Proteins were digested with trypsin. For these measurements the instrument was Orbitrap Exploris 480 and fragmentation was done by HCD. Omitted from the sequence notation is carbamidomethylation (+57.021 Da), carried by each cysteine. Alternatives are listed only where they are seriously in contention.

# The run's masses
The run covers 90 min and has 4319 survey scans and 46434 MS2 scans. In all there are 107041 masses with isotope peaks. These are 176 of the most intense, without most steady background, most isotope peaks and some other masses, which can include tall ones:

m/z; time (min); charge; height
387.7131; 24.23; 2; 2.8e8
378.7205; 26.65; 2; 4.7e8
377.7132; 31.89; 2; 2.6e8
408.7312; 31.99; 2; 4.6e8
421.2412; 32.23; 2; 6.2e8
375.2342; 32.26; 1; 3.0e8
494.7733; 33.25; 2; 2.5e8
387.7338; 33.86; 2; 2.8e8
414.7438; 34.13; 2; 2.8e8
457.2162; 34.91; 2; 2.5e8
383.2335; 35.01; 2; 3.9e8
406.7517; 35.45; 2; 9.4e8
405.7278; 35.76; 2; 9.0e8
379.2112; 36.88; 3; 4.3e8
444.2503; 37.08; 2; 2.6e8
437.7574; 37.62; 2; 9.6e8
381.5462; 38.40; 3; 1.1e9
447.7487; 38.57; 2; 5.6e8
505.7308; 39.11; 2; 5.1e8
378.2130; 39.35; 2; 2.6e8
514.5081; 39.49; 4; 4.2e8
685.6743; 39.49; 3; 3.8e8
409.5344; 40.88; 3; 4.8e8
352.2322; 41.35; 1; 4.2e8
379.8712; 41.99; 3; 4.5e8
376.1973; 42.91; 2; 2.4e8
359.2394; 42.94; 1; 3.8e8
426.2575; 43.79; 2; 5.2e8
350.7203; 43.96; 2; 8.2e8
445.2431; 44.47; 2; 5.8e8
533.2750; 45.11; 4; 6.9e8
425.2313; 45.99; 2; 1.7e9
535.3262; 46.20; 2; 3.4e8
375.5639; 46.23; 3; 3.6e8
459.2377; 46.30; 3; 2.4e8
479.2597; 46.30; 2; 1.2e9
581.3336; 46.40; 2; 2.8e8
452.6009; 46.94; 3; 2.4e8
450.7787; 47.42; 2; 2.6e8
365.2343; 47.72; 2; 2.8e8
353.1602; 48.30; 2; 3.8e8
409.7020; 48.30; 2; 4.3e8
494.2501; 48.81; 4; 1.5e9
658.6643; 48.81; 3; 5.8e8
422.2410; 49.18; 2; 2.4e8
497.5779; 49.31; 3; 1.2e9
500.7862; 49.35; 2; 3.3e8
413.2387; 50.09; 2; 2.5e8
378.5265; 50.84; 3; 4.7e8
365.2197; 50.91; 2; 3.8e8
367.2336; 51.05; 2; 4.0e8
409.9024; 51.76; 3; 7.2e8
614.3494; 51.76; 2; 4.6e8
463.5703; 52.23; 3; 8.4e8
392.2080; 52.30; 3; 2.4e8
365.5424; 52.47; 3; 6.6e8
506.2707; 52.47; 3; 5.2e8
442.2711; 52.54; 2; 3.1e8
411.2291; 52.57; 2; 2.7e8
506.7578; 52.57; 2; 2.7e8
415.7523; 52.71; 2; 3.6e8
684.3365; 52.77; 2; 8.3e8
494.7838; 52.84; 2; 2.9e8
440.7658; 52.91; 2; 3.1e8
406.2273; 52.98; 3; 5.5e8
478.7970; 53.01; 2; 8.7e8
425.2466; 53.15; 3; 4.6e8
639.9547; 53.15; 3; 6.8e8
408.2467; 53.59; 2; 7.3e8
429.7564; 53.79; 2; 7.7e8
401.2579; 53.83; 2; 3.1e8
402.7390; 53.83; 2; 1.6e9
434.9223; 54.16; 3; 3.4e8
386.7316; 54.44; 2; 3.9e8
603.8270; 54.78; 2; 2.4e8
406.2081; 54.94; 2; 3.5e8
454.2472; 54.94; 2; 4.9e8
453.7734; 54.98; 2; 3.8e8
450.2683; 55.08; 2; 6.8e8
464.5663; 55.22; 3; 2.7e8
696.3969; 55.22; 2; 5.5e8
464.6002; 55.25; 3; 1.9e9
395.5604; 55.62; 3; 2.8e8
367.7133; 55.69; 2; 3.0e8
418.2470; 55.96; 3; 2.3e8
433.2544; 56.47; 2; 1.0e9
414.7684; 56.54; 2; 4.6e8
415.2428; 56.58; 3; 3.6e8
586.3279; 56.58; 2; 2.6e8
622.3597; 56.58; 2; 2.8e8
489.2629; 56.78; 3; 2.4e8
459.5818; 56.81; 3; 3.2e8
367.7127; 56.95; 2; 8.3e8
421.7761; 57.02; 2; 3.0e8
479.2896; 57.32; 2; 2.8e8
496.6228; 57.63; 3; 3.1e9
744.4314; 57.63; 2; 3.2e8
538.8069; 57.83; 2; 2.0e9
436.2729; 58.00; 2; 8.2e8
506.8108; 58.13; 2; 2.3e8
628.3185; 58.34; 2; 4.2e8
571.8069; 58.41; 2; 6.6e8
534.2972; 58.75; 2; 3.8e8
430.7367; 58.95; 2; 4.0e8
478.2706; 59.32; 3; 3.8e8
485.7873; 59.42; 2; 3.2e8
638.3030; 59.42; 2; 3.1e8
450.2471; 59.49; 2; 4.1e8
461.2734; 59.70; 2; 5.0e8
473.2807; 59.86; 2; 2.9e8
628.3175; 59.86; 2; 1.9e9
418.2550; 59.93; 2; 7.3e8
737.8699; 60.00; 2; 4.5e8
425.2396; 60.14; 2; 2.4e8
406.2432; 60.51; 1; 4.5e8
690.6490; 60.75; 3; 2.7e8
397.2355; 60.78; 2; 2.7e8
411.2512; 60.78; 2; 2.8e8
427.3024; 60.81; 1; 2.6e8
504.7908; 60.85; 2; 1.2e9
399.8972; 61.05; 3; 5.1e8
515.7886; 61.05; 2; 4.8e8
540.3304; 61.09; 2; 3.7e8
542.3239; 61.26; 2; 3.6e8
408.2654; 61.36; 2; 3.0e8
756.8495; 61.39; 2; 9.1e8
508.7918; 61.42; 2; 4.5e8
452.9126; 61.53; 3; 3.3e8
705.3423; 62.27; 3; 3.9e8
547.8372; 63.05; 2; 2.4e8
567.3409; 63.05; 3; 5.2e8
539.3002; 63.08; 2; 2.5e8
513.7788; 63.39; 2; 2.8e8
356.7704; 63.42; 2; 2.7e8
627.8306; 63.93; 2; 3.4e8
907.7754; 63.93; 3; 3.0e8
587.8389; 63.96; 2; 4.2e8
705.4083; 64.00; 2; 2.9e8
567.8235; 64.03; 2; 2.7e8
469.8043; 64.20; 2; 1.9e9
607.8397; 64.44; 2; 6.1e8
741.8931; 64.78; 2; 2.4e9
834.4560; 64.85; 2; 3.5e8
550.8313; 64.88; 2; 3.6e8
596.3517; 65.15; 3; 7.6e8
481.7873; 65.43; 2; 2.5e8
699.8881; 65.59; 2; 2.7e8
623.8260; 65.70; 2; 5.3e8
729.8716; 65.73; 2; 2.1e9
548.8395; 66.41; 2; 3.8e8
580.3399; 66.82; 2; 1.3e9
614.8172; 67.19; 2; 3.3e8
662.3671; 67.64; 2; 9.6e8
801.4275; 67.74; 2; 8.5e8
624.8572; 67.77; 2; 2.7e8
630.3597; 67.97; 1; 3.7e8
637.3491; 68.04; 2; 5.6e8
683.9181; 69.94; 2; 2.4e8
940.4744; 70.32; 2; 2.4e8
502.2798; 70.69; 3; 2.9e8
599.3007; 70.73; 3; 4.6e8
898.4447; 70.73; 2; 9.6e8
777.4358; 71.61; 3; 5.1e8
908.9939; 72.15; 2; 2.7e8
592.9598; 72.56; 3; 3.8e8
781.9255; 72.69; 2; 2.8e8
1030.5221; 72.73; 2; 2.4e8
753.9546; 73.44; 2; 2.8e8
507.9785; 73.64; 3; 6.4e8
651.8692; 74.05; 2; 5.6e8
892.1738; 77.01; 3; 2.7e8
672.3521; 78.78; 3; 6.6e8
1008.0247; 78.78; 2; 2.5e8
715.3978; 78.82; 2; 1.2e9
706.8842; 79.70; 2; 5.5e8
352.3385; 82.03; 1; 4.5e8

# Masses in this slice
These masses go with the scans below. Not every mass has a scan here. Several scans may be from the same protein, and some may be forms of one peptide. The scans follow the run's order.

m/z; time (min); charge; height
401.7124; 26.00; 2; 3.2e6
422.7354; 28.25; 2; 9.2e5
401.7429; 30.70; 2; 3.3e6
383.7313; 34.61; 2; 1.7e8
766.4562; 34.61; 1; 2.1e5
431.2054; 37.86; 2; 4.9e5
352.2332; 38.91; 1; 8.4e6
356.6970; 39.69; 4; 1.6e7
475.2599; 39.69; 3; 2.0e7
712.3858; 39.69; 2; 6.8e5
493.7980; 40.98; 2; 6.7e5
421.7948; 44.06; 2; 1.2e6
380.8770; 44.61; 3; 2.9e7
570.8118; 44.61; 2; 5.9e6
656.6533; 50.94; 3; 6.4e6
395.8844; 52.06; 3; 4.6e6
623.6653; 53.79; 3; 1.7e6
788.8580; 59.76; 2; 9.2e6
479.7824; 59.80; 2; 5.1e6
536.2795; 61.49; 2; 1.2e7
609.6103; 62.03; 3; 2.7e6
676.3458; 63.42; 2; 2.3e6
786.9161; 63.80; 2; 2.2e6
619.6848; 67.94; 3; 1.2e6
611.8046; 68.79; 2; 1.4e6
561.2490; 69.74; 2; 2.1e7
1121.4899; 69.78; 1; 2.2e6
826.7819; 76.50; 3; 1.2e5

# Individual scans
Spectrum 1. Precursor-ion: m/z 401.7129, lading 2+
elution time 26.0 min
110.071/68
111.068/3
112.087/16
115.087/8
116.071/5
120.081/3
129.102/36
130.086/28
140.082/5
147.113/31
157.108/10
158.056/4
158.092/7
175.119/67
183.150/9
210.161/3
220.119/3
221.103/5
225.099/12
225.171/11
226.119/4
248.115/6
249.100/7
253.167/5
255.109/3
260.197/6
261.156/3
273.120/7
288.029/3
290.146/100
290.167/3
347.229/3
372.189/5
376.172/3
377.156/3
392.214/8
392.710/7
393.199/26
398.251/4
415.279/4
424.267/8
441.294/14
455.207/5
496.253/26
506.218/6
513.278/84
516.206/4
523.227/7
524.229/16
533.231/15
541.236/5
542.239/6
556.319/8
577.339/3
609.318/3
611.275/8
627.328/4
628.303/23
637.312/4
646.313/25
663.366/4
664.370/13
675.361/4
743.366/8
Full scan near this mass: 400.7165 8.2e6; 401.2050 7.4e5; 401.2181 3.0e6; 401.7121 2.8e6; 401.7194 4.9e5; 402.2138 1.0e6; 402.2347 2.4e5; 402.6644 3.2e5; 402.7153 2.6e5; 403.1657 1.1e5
Assigned peaks: y(1) +R at 175.119; y(2) +D at 290.146; y(5) +AGD at 533.231; y(6) +L at 646.313; b(4) at 398.251; b(5) +D at 513.278; b(6) +D at 628.303; y(1)-H2O at 157.108; y(1)-NH3 at 158.092; y(2)-NH3 at 273.120; y(5)-NH3 at 516.206; b(2)-NH3 at 253.167; b(5)-NH3 at 496.253; b(6)-NH3 at 611.275; prec-H2O^2 at 392.710; prec-NH3^2 at 393.199; immonium R-NH3 at 112.087
Peptide candidates:
- RLAGDDR | 99%

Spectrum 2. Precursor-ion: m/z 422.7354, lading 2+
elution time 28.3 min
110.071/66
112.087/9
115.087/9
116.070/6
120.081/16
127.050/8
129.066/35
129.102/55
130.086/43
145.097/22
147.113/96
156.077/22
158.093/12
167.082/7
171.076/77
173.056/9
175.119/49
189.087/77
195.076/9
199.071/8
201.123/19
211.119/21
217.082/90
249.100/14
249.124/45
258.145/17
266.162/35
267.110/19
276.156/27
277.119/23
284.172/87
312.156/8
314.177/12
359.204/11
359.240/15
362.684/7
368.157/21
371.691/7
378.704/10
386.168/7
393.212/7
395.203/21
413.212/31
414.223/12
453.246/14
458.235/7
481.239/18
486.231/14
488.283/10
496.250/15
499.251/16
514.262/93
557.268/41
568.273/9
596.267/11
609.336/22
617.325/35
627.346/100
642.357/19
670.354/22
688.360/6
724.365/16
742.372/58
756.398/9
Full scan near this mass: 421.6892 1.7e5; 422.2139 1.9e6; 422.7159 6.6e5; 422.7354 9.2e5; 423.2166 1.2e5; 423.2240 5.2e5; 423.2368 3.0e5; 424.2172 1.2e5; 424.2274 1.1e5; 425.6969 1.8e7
Assigned peaks: y(1) +R at 175.119; y(3) +AI at 359.240; y(4) +E at 488.283; y(5) +E at 617.325; b(4) at 486.231; b(5) +A at 557.268; b(6) +I at 670.354; y(1)-NH3 at 158.093; y(6)-NH3 at 756.398; y(6)-NH3^2 at 378.704; b(2)-NH3 at 211.119; a(4) at 458.235; a(6) at 642.357; prec-NH3^2 at 414.223; immonium R-NH3 at 112.087
Peptide candidates:
- AREEAIR | 90%
Probably mixed in: TDLTEHK [z=2] - y(1) at 147.113; b(2) at 217.082; y(2) at 284.172; y(3) at 413.212; y(4) at 514.262; y(5) at 627.346; y(6) at 742.372

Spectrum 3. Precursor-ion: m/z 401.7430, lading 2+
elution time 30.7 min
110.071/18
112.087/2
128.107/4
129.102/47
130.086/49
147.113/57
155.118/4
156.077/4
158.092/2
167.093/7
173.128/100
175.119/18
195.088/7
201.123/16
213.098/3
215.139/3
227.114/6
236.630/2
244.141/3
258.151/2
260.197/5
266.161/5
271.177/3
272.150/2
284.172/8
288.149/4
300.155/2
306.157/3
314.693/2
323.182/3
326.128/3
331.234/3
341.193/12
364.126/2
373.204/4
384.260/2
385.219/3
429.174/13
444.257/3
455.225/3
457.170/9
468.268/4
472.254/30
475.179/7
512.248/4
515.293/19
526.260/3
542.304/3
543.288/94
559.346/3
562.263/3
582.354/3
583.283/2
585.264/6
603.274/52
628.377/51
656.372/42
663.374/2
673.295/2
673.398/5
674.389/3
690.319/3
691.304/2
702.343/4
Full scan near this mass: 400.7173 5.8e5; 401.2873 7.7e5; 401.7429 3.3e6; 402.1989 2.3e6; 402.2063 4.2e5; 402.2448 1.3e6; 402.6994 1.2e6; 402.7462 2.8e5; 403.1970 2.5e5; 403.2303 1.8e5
Assigned peaks: y(1) +K at 147.113; y(2) +I at 260.197; y(3) +A at 331.234; y(5) +VE at 559.346; b(2) +SR at 244.141; b(4) +VE at 472.254; b(4)^2 at 236.630; b(5) +A at 543.288; b(5)^2 at 272.150; b(6) +I at 656.372; y(1)-H2O at 129.102; y(1)-NH3 at 130.086; b(2)-NH3 at 227.114; b(4)-NH3 at 455.225; b(5)-NH3 at 526.260; a(4) at 444.257; a(5) at 515.293; a(6) at 628.377; int VEA at 300.155; int RVE at 385.219; immonium R-NH3 at 112.087
Peptide candidates:
- SRVEAIK | 85%
- another sequence or form | 15%

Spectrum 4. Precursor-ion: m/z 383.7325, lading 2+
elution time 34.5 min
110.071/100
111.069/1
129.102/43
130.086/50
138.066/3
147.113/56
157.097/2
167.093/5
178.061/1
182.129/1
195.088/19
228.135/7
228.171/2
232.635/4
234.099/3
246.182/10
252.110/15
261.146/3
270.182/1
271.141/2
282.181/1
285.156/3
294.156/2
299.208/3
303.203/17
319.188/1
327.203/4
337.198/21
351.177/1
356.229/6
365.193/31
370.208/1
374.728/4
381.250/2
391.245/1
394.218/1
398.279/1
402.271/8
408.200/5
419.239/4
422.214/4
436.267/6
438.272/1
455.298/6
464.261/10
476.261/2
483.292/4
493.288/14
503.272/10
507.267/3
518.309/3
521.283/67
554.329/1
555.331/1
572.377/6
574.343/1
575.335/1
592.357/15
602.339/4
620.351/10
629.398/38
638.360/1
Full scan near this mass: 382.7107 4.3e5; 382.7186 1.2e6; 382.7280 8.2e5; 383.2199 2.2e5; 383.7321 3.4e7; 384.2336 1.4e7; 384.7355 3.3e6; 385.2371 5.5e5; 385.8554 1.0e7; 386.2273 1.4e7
Assigned peaks: y(1) +K at 147.113; y(2) +V at 246.182; y(3) +G at 303.203; y(4) +V at 402.271; y(6) +GI at 572.377; y(7) +G at 629.398; b(2) +HG at 195.088; b(3) +G at 252.110; b(4) +I at 365.193; b(5) +V at 464.261; b(5)^2 at 232.635; b(6) +G at 521.283; b(6)^2 at 261.146; b(7) +V at 620.351; y(1)-H2O at 129.102; y(1)-NH3 at 130.086; y(2)-H2O at 228.171; b(3)-H2O at 234.099; b(6)-H2O at 503.272; b(7)-H2O at 602.339; a(2) at 167.093; a(4) at 337.198; a(5) at 436.267; a(6) at 493.288; a(7) at 592.357; prec-H2O^2 at 374.728; int VG at 157.097; int GGI at 228.135; int GIV at 270.182; int GGIV at 327.203; immonium H at 110.071
Peptide candidates:
- HGGIVGVK | 99%

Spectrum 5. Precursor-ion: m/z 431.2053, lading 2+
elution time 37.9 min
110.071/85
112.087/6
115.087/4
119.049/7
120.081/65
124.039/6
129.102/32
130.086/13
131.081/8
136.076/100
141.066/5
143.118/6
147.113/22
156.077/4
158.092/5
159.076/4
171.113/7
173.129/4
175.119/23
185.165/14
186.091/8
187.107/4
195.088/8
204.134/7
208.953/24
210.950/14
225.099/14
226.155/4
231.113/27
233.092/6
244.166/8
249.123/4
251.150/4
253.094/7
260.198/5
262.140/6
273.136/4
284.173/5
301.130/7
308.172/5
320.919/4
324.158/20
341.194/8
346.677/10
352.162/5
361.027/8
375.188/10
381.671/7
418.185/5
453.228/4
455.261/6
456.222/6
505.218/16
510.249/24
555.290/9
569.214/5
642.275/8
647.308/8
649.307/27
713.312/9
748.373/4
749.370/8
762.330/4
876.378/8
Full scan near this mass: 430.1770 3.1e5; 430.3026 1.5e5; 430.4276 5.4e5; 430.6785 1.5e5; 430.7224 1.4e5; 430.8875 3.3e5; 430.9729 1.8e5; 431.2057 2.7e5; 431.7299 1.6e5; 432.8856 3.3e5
Assigned peaks: y(1) +R at 175.119; y(3) +FM at 453.228; y(4) +G at 510.249; y(5) +H at 647.308; y(5)^2 at 324.158; y(6) +D at 762.330; y(6)^2 at 381.671; b(3) +VDH at 352.162; y(1)-NH3 at 158.092; a(2) at 187.107; immonium H at 110.071; immonium R-NH3 at 112.087; immonium F at 120.081
Peptide candidates:
- VDHGFMR | 98%

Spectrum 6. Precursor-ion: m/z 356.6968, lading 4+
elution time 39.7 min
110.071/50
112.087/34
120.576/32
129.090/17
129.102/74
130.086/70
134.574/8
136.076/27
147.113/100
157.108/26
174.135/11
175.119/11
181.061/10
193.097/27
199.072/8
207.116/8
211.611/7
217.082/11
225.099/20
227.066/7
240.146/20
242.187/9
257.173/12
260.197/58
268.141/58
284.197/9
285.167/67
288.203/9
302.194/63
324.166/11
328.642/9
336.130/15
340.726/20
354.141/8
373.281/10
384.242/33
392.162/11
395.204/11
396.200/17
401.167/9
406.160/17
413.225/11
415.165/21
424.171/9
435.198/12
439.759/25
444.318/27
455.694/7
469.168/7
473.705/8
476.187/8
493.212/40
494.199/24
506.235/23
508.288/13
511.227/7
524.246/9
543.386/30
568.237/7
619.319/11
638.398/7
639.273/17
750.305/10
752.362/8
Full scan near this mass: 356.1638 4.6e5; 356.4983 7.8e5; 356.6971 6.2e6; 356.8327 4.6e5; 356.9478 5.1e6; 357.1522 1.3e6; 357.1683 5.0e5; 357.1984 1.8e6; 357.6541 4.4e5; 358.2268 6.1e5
Assigned peaks: y(1) +K at 147.113; y(2) +L at 260.197; y(3) +I at 373.281; y(4) +A at 444.318; y(5) +V at 543.386; y(6)^2 +H at 340.726; y(7)^2 +S at 384.242; b(2) +RQ at 285.167; b(3) +Q at 413.225; b(3)^2 at 207.116; y(1)-H2O at 129.102; y(1)-NH3 at 130.086; y(2)-H2O at 242.187; y(8)-H2O^2 at 439.759; b(2)-NH3 at 268.141; b(2)-NH3^2 at 134.574; b(3)-NH3 at 396.200; b(4)-NH3 at 511.227; a(2) at 257.173; int ES-H2O at 199.072; int ES at 217.082; int SH at 225.099; int VAI at 284.197; int SHV at 324.166; int ESH-H2O at 336.130; int ESH at 354.141; int SHVA at 395.204; int DESH at 469.168; immonium H at 110.071; immonium R-NH3 at 112.087
Peptide candidates:
- RQQDESHVAILK | 99%

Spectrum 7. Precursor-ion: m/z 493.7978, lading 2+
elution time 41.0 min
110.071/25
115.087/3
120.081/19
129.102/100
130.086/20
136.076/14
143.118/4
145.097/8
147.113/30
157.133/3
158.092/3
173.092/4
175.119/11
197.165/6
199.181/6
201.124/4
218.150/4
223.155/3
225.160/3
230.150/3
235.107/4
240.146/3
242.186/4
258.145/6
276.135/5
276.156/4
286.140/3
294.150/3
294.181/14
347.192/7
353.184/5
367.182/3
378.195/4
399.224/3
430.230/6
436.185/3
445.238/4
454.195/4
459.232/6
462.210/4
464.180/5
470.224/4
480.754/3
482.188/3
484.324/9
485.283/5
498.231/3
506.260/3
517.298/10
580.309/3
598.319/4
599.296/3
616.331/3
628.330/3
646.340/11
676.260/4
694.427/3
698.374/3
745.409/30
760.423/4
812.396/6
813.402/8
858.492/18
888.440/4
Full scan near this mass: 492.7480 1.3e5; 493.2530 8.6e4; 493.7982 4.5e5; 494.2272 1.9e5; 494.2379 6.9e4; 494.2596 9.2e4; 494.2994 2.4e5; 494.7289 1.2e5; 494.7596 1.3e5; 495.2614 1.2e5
Assigned peaks: y(1) +K at 147.113; y(2) +E at 276.156; y(3) +A at 347.192; y(5) +GL at 517.298; y(6) +E at 646.340; y(7) +V at 745.409; y(8) +L at 858.492; b(2) +KL at 242.186; y(1)-H2O at 129.102; y(1)-NH3 at 130.086; y(2)-H2O at 258.145; y(6)-H2O at 628.330; b(2)-NH3 at 225.160; prec-NH3^2 at 485.283; int VEG at 286.140; int LVEG at 399.224
Peptide candidates:
- KLVEGLAEK | 99%

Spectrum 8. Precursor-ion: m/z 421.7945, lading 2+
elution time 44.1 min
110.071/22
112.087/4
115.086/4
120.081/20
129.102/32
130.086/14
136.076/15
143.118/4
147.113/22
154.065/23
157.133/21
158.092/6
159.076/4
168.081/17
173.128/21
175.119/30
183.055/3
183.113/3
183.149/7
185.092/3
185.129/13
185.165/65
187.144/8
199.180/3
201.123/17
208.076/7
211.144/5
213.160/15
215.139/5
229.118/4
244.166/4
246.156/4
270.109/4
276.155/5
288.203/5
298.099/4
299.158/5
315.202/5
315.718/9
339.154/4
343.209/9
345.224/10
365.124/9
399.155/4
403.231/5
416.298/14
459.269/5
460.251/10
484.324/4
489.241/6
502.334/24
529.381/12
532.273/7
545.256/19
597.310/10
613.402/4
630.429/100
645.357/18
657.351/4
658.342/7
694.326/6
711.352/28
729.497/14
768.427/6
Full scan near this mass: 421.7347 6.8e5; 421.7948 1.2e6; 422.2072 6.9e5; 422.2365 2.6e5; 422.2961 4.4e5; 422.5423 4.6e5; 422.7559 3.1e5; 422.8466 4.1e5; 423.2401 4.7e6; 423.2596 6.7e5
Assigned peaks: y(1) +K at 147.113; y(3) +IR at 416.298; y(4) +I at 529.381; y(5) +T at 630.429; y(5)^2 at 315.718; y(6) +V at 729.497; b(2) +LV at 213.160; y(1)-H2O at 129.102; y(1)-NH3 at 130.086; y(5)-NH3 at 613.402; a(2) at 185.165; int TIIR at 484.324; immonium R-NH3 at 112.087
Peptide candidates:
- LVTIIRK | 90%

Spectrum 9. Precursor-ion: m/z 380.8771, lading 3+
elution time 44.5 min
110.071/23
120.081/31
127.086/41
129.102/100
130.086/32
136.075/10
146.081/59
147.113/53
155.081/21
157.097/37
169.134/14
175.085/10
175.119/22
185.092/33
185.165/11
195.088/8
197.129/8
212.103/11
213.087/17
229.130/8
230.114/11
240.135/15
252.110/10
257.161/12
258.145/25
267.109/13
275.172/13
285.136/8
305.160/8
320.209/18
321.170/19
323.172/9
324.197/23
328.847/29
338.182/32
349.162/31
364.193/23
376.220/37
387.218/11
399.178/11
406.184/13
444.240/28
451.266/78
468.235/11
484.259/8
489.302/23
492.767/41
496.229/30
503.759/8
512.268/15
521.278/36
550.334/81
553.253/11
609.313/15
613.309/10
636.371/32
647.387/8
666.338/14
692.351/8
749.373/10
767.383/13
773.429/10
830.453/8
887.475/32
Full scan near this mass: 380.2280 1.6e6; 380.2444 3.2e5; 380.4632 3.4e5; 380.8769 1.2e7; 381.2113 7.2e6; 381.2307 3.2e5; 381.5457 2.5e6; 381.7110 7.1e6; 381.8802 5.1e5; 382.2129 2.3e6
Assigned peaks: y(1) +K at 147.113; y(2) +Q at 275.172; y(3) +T at 376.220; y(4) +L at 489.302; y(5) +F at 636.371; y(6) +H at 773.429; y(6)^2 at 387.218; y(7) +G at 830.453; y(8) +G at 887.475; y(8)^2 at 444.240; y(9)^2 +P at 492.767; y(9)^3 at 328.847; y(10)^2 +G at 521.278; b(2) +VG at 157.097; y(1)-NH3 at 130.086; y(2)-H2O at 257.161; y(2)-NH3 at 258.145; y(9)-NH3^2 at 484.259; y(10)-H2O^2 at 512.268; a(2) at 129.102; int GP-CO at 127.086; int GP at 155.081; int GH at 195.088; int GPG at 212.103; int TQ at 230.114; int GGH at 252.110; int HF at 285.136; int PGGH at 349.162; int GGHF at 399.178; int PGGHF at 496.229; int PGGHFL at 609.313; immonium H at 110.071; immonium F at 120.081
Peptide candidates:
- VGPGGHFLTQK | 99%

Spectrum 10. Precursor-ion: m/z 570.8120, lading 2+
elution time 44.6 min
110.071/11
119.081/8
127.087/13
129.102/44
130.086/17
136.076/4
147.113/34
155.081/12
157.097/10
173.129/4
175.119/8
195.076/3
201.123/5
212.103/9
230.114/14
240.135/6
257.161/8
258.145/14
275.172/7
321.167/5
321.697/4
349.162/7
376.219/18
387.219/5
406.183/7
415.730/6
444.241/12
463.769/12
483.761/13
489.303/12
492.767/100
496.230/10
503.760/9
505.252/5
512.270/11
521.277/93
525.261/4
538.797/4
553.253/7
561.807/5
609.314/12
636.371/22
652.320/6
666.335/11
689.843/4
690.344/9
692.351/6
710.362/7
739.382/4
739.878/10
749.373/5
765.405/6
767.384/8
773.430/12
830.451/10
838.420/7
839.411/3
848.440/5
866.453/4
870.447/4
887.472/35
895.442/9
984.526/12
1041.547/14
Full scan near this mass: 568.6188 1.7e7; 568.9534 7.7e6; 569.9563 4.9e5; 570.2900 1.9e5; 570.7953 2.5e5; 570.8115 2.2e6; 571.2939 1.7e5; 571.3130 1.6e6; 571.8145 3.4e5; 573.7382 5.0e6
The same neutral mass as scan 9, at another charge and at about the same time. The peaks in common include scan 9's y(5), y(6), y(6)^2, y(7), y(8), y(8)^2, y(9)^2 and y(10)^2.
Assigned peaks: y(1) +K at 147.113; y(2) +Q at 275.172; y(3) +T at 376.219; y(4) +L at 489.303; y(5) +F at 636.371; y(6) +H at 773.430; y(6)^2 at 387.219; y(7) +G at 830.451; y(7)^2 at 415.730; y(8) +G at 887.472; y(8)^2 at 444.241; y(9) +P at 984.526; y(9)^2 at 492.767; y(10) +G at 1041.547; y(10)^2 at 521.277; b(2) +VG at 157.097; b(6) at 505.252; b(7) +F at 652.320; b(8) +L at 765.405; b(9) +T at 866.453; y(1)-NH3 at 130.086; y(2)-H2O at 257.161; y(2)-NH3 at 258.145; y(8)-NH3 at 870.447; y(9)-H2O^2 at 483.761; y(10)-H2O^2 at 512.270; b(9)-H2O at 848.440; a(2) at 129.102; prec-H2O^2 at 561.807; int GP-CO at 127.087; int GP at 155.081; int GPG at 212.103; int TQ at 230.114; int PGGH at 349.162; int PGGHF at 496.230; int PGGHFL at 609.314; immonium H at 110.071
Peptide candidates:
- VGPGGHFLTQK | 99%

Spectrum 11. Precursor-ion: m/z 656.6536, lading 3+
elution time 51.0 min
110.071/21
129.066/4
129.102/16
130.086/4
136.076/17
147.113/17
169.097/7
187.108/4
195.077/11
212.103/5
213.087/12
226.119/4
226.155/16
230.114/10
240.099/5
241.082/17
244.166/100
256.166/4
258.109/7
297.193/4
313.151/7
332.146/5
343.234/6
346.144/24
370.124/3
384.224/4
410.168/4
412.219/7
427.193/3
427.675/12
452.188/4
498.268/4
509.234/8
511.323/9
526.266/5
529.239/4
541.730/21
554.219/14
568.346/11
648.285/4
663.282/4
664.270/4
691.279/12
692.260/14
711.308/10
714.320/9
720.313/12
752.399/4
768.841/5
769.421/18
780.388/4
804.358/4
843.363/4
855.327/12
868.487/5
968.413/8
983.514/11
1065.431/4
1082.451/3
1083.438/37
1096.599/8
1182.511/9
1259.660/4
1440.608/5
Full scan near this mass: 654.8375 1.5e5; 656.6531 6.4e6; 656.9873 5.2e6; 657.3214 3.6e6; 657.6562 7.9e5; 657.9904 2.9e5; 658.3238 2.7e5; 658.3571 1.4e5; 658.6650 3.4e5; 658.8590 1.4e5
Assigned peaks: y(1) +K at 147.113; y(2) +P at 244.166; y(3) +V at 343.234; y(5) +PA at 511.323; y(5)^2 at 256.166; y(6) +G at 568.346; y(8) +NS at 769.421; y(9) +V at 868.487; y(10) +D at 983.514; y(11) +L at 1096.599; y(12) +Y at 1259.660; b(2) +QE at 258.109; y(1)-H2O at 129.102; y(1)-NH3 at 130.086; y(2)-H2O at 226.155; y(8)-NH3 at 752.399; b(2)-H2O at 240.099; b(2)-NH3 at 241.082; b(3)-NH3 at 370.124; b(6)-H2O at 554.219; b(7)-H2O at 691.279; b(7)-NH3 at 692.260; b(7)-H2O^2 at 346.144; b(8)-NH3 at 855.327; b(8)-H2O^2 at 427.675; b(9)-NH3 at 968.413; b(10)-H2O at 1082.451; b(10)-NH3 at 1083.438; b(10)-H2O^2 at 541.730; b(11)-NH3 at 1182.511; b(12)-H2O^2 at 648.285; b(14)-NH3 at 1440.608; b(14)-H2O^2 at 720.313; b(15)-H2O^2 at 768.841; b(16)-H2O^2 at 804.358; a(2) at 230.114; int GA at 129.066; int PA at 169.097; int GPA at 226.119; int SGPA at 313.151; int HYLD at 529.239; immonium H at 110.071; immonium Y at 136.076
Peptide candidates:
- QEEGGAHYLDVNSGPAVPK | 99%

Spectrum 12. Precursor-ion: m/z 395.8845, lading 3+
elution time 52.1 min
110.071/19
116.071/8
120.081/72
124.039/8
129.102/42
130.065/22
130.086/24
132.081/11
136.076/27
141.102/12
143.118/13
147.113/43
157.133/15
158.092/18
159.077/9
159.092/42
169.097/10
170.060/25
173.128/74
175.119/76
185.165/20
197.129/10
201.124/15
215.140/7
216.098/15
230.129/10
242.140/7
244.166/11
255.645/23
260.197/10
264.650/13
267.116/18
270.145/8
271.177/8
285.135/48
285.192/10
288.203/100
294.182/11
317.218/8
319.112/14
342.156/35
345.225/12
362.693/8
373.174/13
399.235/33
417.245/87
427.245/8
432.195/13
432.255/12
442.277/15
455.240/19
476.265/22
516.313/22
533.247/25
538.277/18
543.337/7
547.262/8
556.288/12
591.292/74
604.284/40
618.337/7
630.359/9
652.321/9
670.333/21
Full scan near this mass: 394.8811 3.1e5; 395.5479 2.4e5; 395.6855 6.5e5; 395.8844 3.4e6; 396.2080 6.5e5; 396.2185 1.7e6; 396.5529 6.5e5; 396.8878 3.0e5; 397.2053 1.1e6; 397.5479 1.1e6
Assigned peaks: y(1) +R at 175.119; y(2) +L at 288.203; y(3) +E at 417.245; y(4) +V at 516.313; y(5) +N at 630.359; b(2) +FH at 285.135; b(3) +G at 342.156; b(4) +L at 455.240; b(5) +T at 556.288; b(6) +N at 670.333; y(1)-NH3 at 158.092; y(2)-NH3 at 271.177; y(3)-H2O at 399.235; b(5)-H2O at 538.277; b(6)-H2O at 652.321; a(4) at 427.245; int LT-H2O at 197.129; int LT at 215.140; int TN at 216.098; immonium H at 110.071; immonium F at 120.081
Peptide candidates:
- FHGLTNVELR | 99%

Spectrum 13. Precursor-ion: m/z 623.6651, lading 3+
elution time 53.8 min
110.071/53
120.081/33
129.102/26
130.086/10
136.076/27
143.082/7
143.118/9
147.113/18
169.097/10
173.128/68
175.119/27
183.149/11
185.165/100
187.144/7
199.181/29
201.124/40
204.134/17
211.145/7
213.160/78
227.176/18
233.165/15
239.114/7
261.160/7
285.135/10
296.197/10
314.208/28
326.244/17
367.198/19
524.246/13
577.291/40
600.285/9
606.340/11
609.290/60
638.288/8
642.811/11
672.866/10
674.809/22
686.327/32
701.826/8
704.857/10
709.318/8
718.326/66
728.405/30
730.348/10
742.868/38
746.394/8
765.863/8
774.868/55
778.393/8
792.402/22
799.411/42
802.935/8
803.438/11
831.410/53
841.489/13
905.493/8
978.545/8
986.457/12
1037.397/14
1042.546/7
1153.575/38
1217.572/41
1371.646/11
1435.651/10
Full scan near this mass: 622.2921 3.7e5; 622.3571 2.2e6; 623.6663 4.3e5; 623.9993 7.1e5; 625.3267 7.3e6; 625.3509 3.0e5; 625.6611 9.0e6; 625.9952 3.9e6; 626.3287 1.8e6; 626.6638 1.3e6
Assigned peaks: y(1) +R at 175.119; y(7) at 792.402; y(8) +L at 905.493; y(9) +H at 1042.546; y(12)^2 +HTQ at 704.857; y(13)^2 +F at 778.393; b(2) +SI at 201.124; b(3) +L at 314.208; y(7)-CH4SO at 728.405; y(8)-CH4SO at 841.489; y(9)-CH4SO at 978.545; y(10)-NH3 at 1153.575; y(10)-NH3^2 at 577.291; y(13)-CH4SO^2 at 746.394; b(3)-H2O at 296.197; a(2) at 173.128; immonium H at 110.071; immonium F at 120.081
Peptide candidates:
- SILFHTQHLGAM(+15.99)LTQR | 90%

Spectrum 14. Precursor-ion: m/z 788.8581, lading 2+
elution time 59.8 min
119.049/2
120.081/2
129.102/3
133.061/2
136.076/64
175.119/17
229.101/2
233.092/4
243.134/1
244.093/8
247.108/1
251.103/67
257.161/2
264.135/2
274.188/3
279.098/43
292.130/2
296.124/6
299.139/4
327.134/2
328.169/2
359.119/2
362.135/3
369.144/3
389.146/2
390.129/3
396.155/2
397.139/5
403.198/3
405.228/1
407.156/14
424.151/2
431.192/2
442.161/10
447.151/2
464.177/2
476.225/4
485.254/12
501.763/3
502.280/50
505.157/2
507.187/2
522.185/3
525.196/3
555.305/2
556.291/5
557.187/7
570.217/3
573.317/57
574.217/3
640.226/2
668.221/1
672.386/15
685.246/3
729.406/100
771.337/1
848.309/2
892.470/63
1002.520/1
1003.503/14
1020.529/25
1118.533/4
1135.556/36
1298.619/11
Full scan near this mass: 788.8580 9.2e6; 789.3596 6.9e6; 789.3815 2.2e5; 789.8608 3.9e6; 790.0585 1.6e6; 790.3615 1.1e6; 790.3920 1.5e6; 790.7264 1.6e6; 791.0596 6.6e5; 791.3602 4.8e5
Assigned peaks: y(1) +R at 175.119; y(2) +V at 274.188; y(3) +M at 405.228; y(4) +P at 502.280; y(5) +A at 573.317; y(6) +V at 672.386; y(7) +G at 729.406; y(8) +Y at 892.470; y(9) +Q at 1020.529; y(10) +D at 1135.556; y(11) +Y at 1298.619; b(2) +DY at 279.098; b(3) +Y at 442.161; b(4) +D at 557.187; b(5) +Q at 685.246; b(6) +Y at 848.309; y(2)-NH3 at 257.161; y(4)-NH3 at 485.254; y(5)-NH3 at 556.291; y(9)-NH3 at 1003.503; y(10)-NH3 at 1118.533; b(3)-H2O at 424.151; b(5)-NH3 at 668.221; a(2) at 251.103; int PM at 229.101; int DQ at 244.093; int QY-CO at 264.135; int QY at 292.130; int YY-CO at 299.139; int YY at 327.134; int PMV at 328.169; int YDQ at 407.156; int DQYG at 464.177; int YYDQ at 570.217; immonium Y at 136.076
Peptide candidates:
- DYYDQYGVAPMVR | 99%

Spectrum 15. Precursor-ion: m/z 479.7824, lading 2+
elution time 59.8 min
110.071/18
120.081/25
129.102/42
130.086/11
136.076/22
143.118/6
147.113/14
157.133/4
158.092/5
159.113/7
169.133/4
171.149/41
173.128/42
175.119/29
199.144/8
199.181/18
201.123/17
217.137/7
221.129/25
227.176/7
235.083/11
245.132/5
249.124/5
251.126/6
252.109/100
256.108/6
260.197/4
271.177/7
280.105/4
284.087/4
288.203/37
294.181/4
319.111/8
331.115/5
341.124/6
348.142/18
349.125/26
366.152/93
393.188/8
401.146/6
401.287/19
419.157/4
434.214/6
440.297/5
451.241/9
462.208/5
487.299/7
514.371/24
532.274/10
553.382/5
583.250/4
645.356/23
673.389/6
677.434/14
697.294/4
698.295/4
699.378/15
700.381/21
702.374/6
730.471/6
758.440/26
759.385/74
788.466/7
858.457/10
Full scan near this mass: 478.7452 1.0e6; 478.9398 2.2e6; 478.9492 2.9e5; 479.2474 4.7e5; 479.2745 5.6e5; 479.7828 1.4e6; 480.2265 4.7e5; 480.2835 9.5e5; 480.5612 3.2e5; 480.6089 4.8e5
Assigned peaks: y(1) +R at 175.119; y(2) +L at 288.203; y(4) +ED at 532.274; y(5) +L at 645.356; y(6) +I at 758.440; b(2) +SI at 201.123; y(1)-NH3 at 158.092; y(2)-NH3 at 271.177; a(2) at 173.128
Peptide candidates:
- SIILEDLR | 99%

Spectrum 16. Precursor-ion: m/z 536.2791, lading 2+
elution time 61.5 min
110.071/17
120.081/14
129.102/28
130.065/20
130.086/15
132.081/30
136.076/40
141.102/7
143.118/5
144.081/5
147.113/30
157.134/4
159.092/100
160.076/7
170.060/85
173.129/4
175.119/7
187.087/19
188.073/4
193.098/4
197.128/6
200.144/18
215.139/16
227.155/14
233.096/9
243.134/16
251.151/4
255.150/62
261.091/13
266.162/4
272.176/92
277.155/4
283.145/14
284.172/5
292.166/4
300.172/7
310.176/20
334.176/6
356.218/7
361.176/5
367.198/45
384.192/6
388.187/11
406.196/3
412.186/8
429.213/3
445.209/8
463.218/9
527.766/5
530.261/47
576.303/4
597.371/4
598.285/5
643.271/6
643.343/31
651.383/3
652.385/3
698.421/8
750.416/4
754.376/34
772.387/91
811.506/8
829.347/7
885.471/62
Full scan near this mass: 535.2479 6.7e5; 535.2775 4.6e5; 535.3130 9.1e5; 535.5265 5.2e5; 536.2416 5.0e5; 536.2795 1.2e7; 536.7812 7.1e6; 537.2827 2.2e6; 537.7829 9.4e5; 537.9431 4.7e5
Assigned peaks: y(1) +K at 147.113; y(2) +Y at 310.176; y(3) +G at 367.198; y(4) +Y at 530.261; y(5) +L at 643.343; y(6) +E at 772.387; y(7) +I at 885.471; b(2) +WI at 300.172; b(3) +E at 429.213; y(1)-H2O at 129.102; y(1)-NH3 at 130.086; y(2)-H2O at 292.166; y(6)-H2O at 754.376; a(2) at 272.176; prec-NH3^2 at 527.766; int IE-CO at 215.139; int IE at 243.134; int LY at 277.155; int LYG at 334.176; int IEL at 356.218; int ELY-H2O at 388.187; int ELY at 406.196; int ELYG at 463.218; immonium Y at 136.076; immonium W at 159.092
Peptide candidates:
- WIELYGYK | 99%

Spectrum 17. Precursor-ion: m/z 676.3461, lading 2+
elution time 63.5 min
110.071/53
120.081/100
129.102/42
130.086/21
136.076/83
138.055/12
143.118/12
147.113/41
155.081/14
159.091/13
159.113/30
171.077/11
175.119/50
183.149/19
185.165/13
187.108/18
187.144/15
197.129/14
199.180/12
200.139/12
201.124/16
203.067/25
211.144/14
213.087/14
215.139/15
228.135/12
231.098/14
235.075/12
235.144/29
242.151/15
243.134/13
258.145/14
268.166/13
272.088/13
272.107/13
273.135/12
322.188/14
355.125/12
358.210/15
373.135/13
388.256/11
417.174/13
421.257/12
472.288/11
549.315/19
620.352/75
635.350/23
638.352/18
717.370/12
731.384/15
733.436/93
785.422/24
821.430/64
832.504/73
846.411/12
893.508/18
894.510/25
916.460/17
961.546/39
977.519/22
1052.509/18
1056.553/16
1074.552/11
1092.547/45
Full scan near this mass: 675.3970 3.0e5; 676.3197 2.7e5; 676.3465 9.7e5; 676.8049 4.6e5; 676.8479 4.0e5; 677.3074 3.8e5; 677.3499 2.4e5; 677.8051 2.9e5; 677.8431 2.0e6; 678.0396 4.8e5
Assigned peaks: y(1) +R at 175.119; y(2) +F at 322.188; y(3) +V at 421.257; y(4) +Q at 549.315; y(5) +A at 620.352; y(6) +I at 733.436; y(7) +V at 832.504; y(8) +E at 961.546; b(2) +SD at 203.067; b(3)-H2O at 272.088; b(4)-H2O at 373.135; immonium F at 120.081
Peptide candidates:
- SDSTEVIAQVFR | 99%

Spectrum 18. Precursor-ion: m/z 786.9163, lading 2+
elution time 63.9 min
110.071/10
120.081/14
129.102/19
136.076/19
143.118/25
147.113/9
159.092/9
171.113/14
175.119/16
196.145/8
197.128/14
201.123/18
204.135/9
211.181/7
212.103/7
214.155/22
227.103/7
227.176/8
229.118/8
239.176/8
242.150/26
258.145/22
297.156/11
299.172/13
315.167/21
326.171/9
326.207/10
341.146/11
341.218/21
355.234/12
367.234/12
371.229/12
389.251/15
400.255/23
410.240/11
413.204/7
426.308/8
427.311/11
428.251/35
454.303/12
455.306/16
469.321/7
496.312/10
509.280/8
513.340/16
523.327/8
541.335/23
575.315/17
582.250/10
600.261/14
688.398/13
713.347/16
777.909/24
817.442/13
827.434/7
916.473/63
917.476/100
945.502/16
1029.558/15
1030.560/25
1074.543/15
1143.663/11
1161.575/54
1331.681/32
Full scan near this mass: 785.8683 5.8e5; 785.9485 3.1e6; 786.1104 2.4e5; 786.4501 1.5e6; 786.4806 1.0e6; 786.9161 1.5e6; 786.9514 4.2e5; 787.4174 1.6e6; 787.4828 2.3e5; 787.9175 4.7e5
Assigned peaks: y(1) +R at 175.119; y(3) +TL at 389.251; y(5) +AD at 575.315; y(6) +I at 688.398; y(7) +E at 817.442; y(8) +Q at 945.502; y(9) +E at 1074.543; y(10) +S at 1161.575; y(12) +GI at 1331.681; b(2) +QL at 242.150; b(3) +G at 299.172; a(2) at 214.155; prec-H2O^2 at 777.909; int GIS at 258.145; int LGIS at 371.229
Peptide candidates:
- QLGISEQEIADTLR | 99%

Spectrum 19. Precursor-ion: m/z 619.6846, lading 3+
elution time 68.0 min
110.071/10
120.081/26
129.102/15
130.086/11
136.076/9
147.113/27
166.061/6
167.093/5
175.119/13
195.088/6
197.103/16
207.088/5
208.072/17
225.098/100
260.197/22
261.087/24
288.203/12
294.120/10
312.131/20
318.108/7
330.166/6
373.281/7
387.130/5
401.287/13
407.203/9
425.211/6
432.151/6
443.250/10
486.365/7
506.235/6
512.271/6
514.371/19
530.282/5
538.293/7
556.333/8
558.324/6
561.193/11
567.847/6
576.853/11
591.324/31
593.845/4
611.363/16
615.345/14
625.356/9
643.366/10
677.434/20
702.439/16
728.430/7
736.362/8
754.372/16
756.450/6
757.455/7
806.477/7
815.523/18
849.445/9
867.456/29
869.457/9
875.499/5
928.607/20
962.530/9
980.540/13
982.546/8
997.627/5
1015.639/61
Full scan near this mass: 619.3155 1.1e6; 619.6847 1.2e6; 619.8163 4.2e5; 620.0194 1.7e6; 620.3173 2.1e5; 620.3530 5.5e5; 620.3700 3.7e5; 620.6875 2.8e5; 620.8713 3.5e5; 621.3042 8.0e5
Assigned peaks: y(1) +K at 147.113; y(6) at 558.324; y(7) +G at 615.345; y(8) +L at 728.430; y(9) +F at 875.499; b(8) at 869.457; b(9) +L at 982.546; y(1)-H2O at 129.102; y(1)-NH3 at 130.086; immonium F at 120.081
Peptide candidates:
- PNRPLGSFLFLGPTGVGK | 90%

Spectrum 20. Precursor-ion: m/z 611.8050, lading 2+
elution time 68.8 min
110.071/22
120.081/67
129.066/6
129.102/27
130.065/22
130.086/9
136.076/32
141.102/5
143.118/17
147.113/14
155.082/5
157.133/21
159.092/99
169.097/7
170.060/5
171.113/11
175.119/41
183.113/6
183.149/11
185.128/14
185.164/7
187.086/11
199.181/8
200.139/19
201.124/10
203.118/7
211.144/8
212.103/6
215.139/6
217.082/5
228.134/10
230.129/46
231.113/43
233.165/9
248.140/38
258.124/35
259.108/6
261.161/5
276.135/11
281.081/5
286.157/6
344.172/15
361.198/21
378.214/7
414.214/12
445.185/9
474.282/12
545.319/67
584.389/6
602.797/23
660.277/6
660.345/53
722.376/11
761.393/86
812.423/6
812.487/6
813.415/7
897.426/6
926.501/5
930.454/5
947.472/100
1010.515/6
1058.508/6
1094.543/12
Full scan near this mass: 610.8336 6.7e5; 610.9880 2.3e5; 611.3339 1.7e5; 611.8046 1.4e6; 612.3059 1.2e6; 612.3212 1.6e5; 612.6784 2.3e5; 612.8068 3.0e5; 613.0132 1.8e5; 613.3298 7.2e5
Assigned peaks: y(1) +R at 175.119; y(2) +W at 361.198; y(3) +I at 474.282; y(4) +A at 545.319; y(5) +D at 660.345; y(6) +T at 761.393; y(7) +W at 947.472; y(8) +F at 1094.543; b(2) +QF at 276.135; y(2)-NH3 at 344.172; y(7)-NH3 at 930.454; b(2)-H2O at 258.124; b(2)-NH3 at 259.108; b(3)-NH3 at 445.185; b(5)-H2O at 660.277; a(2) at 248.140; prec-H2O^2 at 602.797; int AI-CO at 157.133; int AI at 185.128; int TD at 217.082; immonium F at 120.081; immonium W at 159.092
Peptide candidates:
- QFWTDAIWR | 99%

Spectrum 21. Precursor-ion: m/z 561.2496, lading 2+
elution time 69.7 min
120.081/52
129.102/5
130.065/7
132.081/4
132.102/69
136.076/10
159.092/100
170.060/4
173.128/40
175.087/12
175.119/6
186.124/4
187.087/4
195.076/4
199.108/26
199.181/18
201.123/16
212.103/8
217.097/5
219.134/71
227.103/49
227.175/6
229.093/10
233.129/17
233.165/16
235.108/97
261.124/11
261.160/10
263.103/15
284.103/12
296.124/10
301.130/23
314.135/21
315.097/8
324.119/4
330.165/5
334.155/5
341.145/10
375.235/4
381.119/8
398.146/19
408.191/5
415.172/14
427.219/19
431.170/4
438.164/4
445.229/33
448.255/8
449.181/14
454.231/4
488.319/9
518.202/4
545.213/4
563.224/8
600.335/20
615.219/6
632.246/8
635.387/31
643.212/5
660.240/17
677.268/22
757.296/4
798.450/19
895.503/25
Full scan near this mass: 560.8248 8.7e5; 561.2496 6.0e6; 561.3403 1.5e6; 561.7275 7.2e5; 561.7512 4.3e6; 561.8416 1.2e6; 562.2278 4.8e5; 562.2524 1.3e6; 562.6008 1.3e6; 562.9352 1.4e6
Assigned peaks: y(1) +I at 132.102; y(2) +S at 219.134; y(4) +PE at 445.229; b(2) +DF at 263.103; b(3) +W at 449.181; b(4) +N at 563.224; b(5) +N at 677.268; y(2)-H2O at 201.123; y(3)-H2O at 330.165; y(4)-H2O at 427.219; b(3)-H2O at 431.170; b(4)-H2O at 545.213; b(5)-NH3 at 660.240; b(6)-NH3 at 757.296; a(2) at 235.108; int PE-CO at 199.108; int NP at 212.103; int PE at 227.103; int NN at 229.093; int PES-H2O at 296.124; int WN at 301.130; int PES at 314.135; int FW at 334.155; int NPE at 341.145; int WNN at 415.172; immonium F at 120.081; immonium W at 159.092
Peptide candidates:
- DFWNNPESI | 99%

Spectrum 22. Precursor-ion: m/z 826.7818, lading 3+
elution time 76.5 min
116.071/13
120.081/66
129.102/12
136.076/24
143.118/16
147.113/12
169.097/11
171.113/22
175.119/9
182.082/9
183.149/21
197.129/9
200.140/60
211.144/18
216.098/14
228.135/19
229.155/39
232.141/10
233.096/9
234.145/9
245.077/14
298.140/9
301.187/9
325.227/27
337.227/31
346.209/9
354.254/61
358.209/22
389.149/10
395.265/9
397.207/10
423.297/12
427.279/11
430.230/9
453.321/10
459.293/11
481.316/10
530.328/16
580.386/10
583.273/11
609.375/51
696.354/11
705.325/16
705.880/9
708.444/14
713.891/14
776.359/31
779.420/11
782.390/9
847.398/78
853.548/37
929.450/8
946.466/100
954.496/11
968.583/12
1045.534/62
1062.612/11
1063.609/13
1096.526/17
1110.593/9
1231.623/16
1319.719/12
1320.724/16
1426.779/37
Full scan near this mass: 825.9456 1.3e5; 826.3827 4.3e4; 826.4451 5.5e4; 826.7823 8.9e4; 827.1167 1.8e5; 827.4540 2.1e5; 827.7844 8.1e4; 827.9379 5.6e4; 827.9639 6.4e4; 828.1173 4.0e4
Assigned peaks: y(1) +K at 147.113; y(3) +AQ at 346.209; y(4) +L at 459.293; y(5) +A at 530.328; y(8) +PIL at 853.548; y(8)^2 at 427.279; y(9) +D at 968.583; b(2) +GI at 171.113; b(10) at 1062.612; y(1)-H2O at 129.102; a(2) at 143.118; immonium F at 120.081; b(10) 13C at 1063.609
Peptide candidates:
- GIIPVHIFGQMADMDPILALAQK | 90%

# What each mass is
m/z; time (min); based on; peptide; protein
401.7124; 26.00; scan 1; RLAGDDR; -
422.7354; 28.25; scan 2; AREEAIR; -
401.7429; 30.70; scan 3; SRVEAIK; -
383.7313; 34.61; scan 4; HGGIVGVK; -
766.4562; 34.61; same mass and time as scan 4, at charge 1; HGGIVGVK; -
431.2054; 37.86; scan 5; VDHGFMR; guaA
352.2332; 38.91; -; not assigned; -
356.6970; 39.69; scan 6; RQQDESHVAILK; -
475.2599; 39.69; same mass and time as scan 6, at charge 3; RQQDESHVAILK; -
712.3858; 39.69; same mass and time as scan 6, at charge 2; RQQDESHVAILK; -
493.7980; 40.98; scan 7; KLVEGLAEK; -
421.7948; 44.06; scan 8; LVTIIRK; -
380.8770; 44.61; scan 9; VGPGGHFLTQK; -
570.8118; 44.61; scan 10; VGPGGHFLTQK; -
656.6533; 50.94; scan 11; QEEGGAHYLDVNSGPAVPK; -
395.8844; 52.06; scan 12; FHGLTNVELR; -
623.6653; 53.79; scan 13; SILFHTQHLGAM(+15.99)LTQR; -
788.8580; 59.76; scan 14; DYYDQYGVAPMVR; -
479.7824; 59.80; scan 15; SIILEDLR; -
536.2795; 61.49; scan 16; WIELYGYK; -
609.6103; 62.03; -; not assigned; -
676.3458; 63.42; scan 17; SDSTEVIAQVFR; -
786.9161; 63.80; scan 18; QLGISEQEIADTLR; -
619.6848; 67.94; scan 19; PNRPLGSFLFLGPTGVGK; clpB
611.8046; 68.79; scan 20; QFWTDAIWR; -
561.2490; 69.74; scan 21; DFWNNPESI; -
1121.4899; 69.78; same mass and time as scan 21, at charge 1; DFWNNPESI; -
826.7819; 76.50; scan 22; GIIPVHIFGQMADMDPILALAQK; -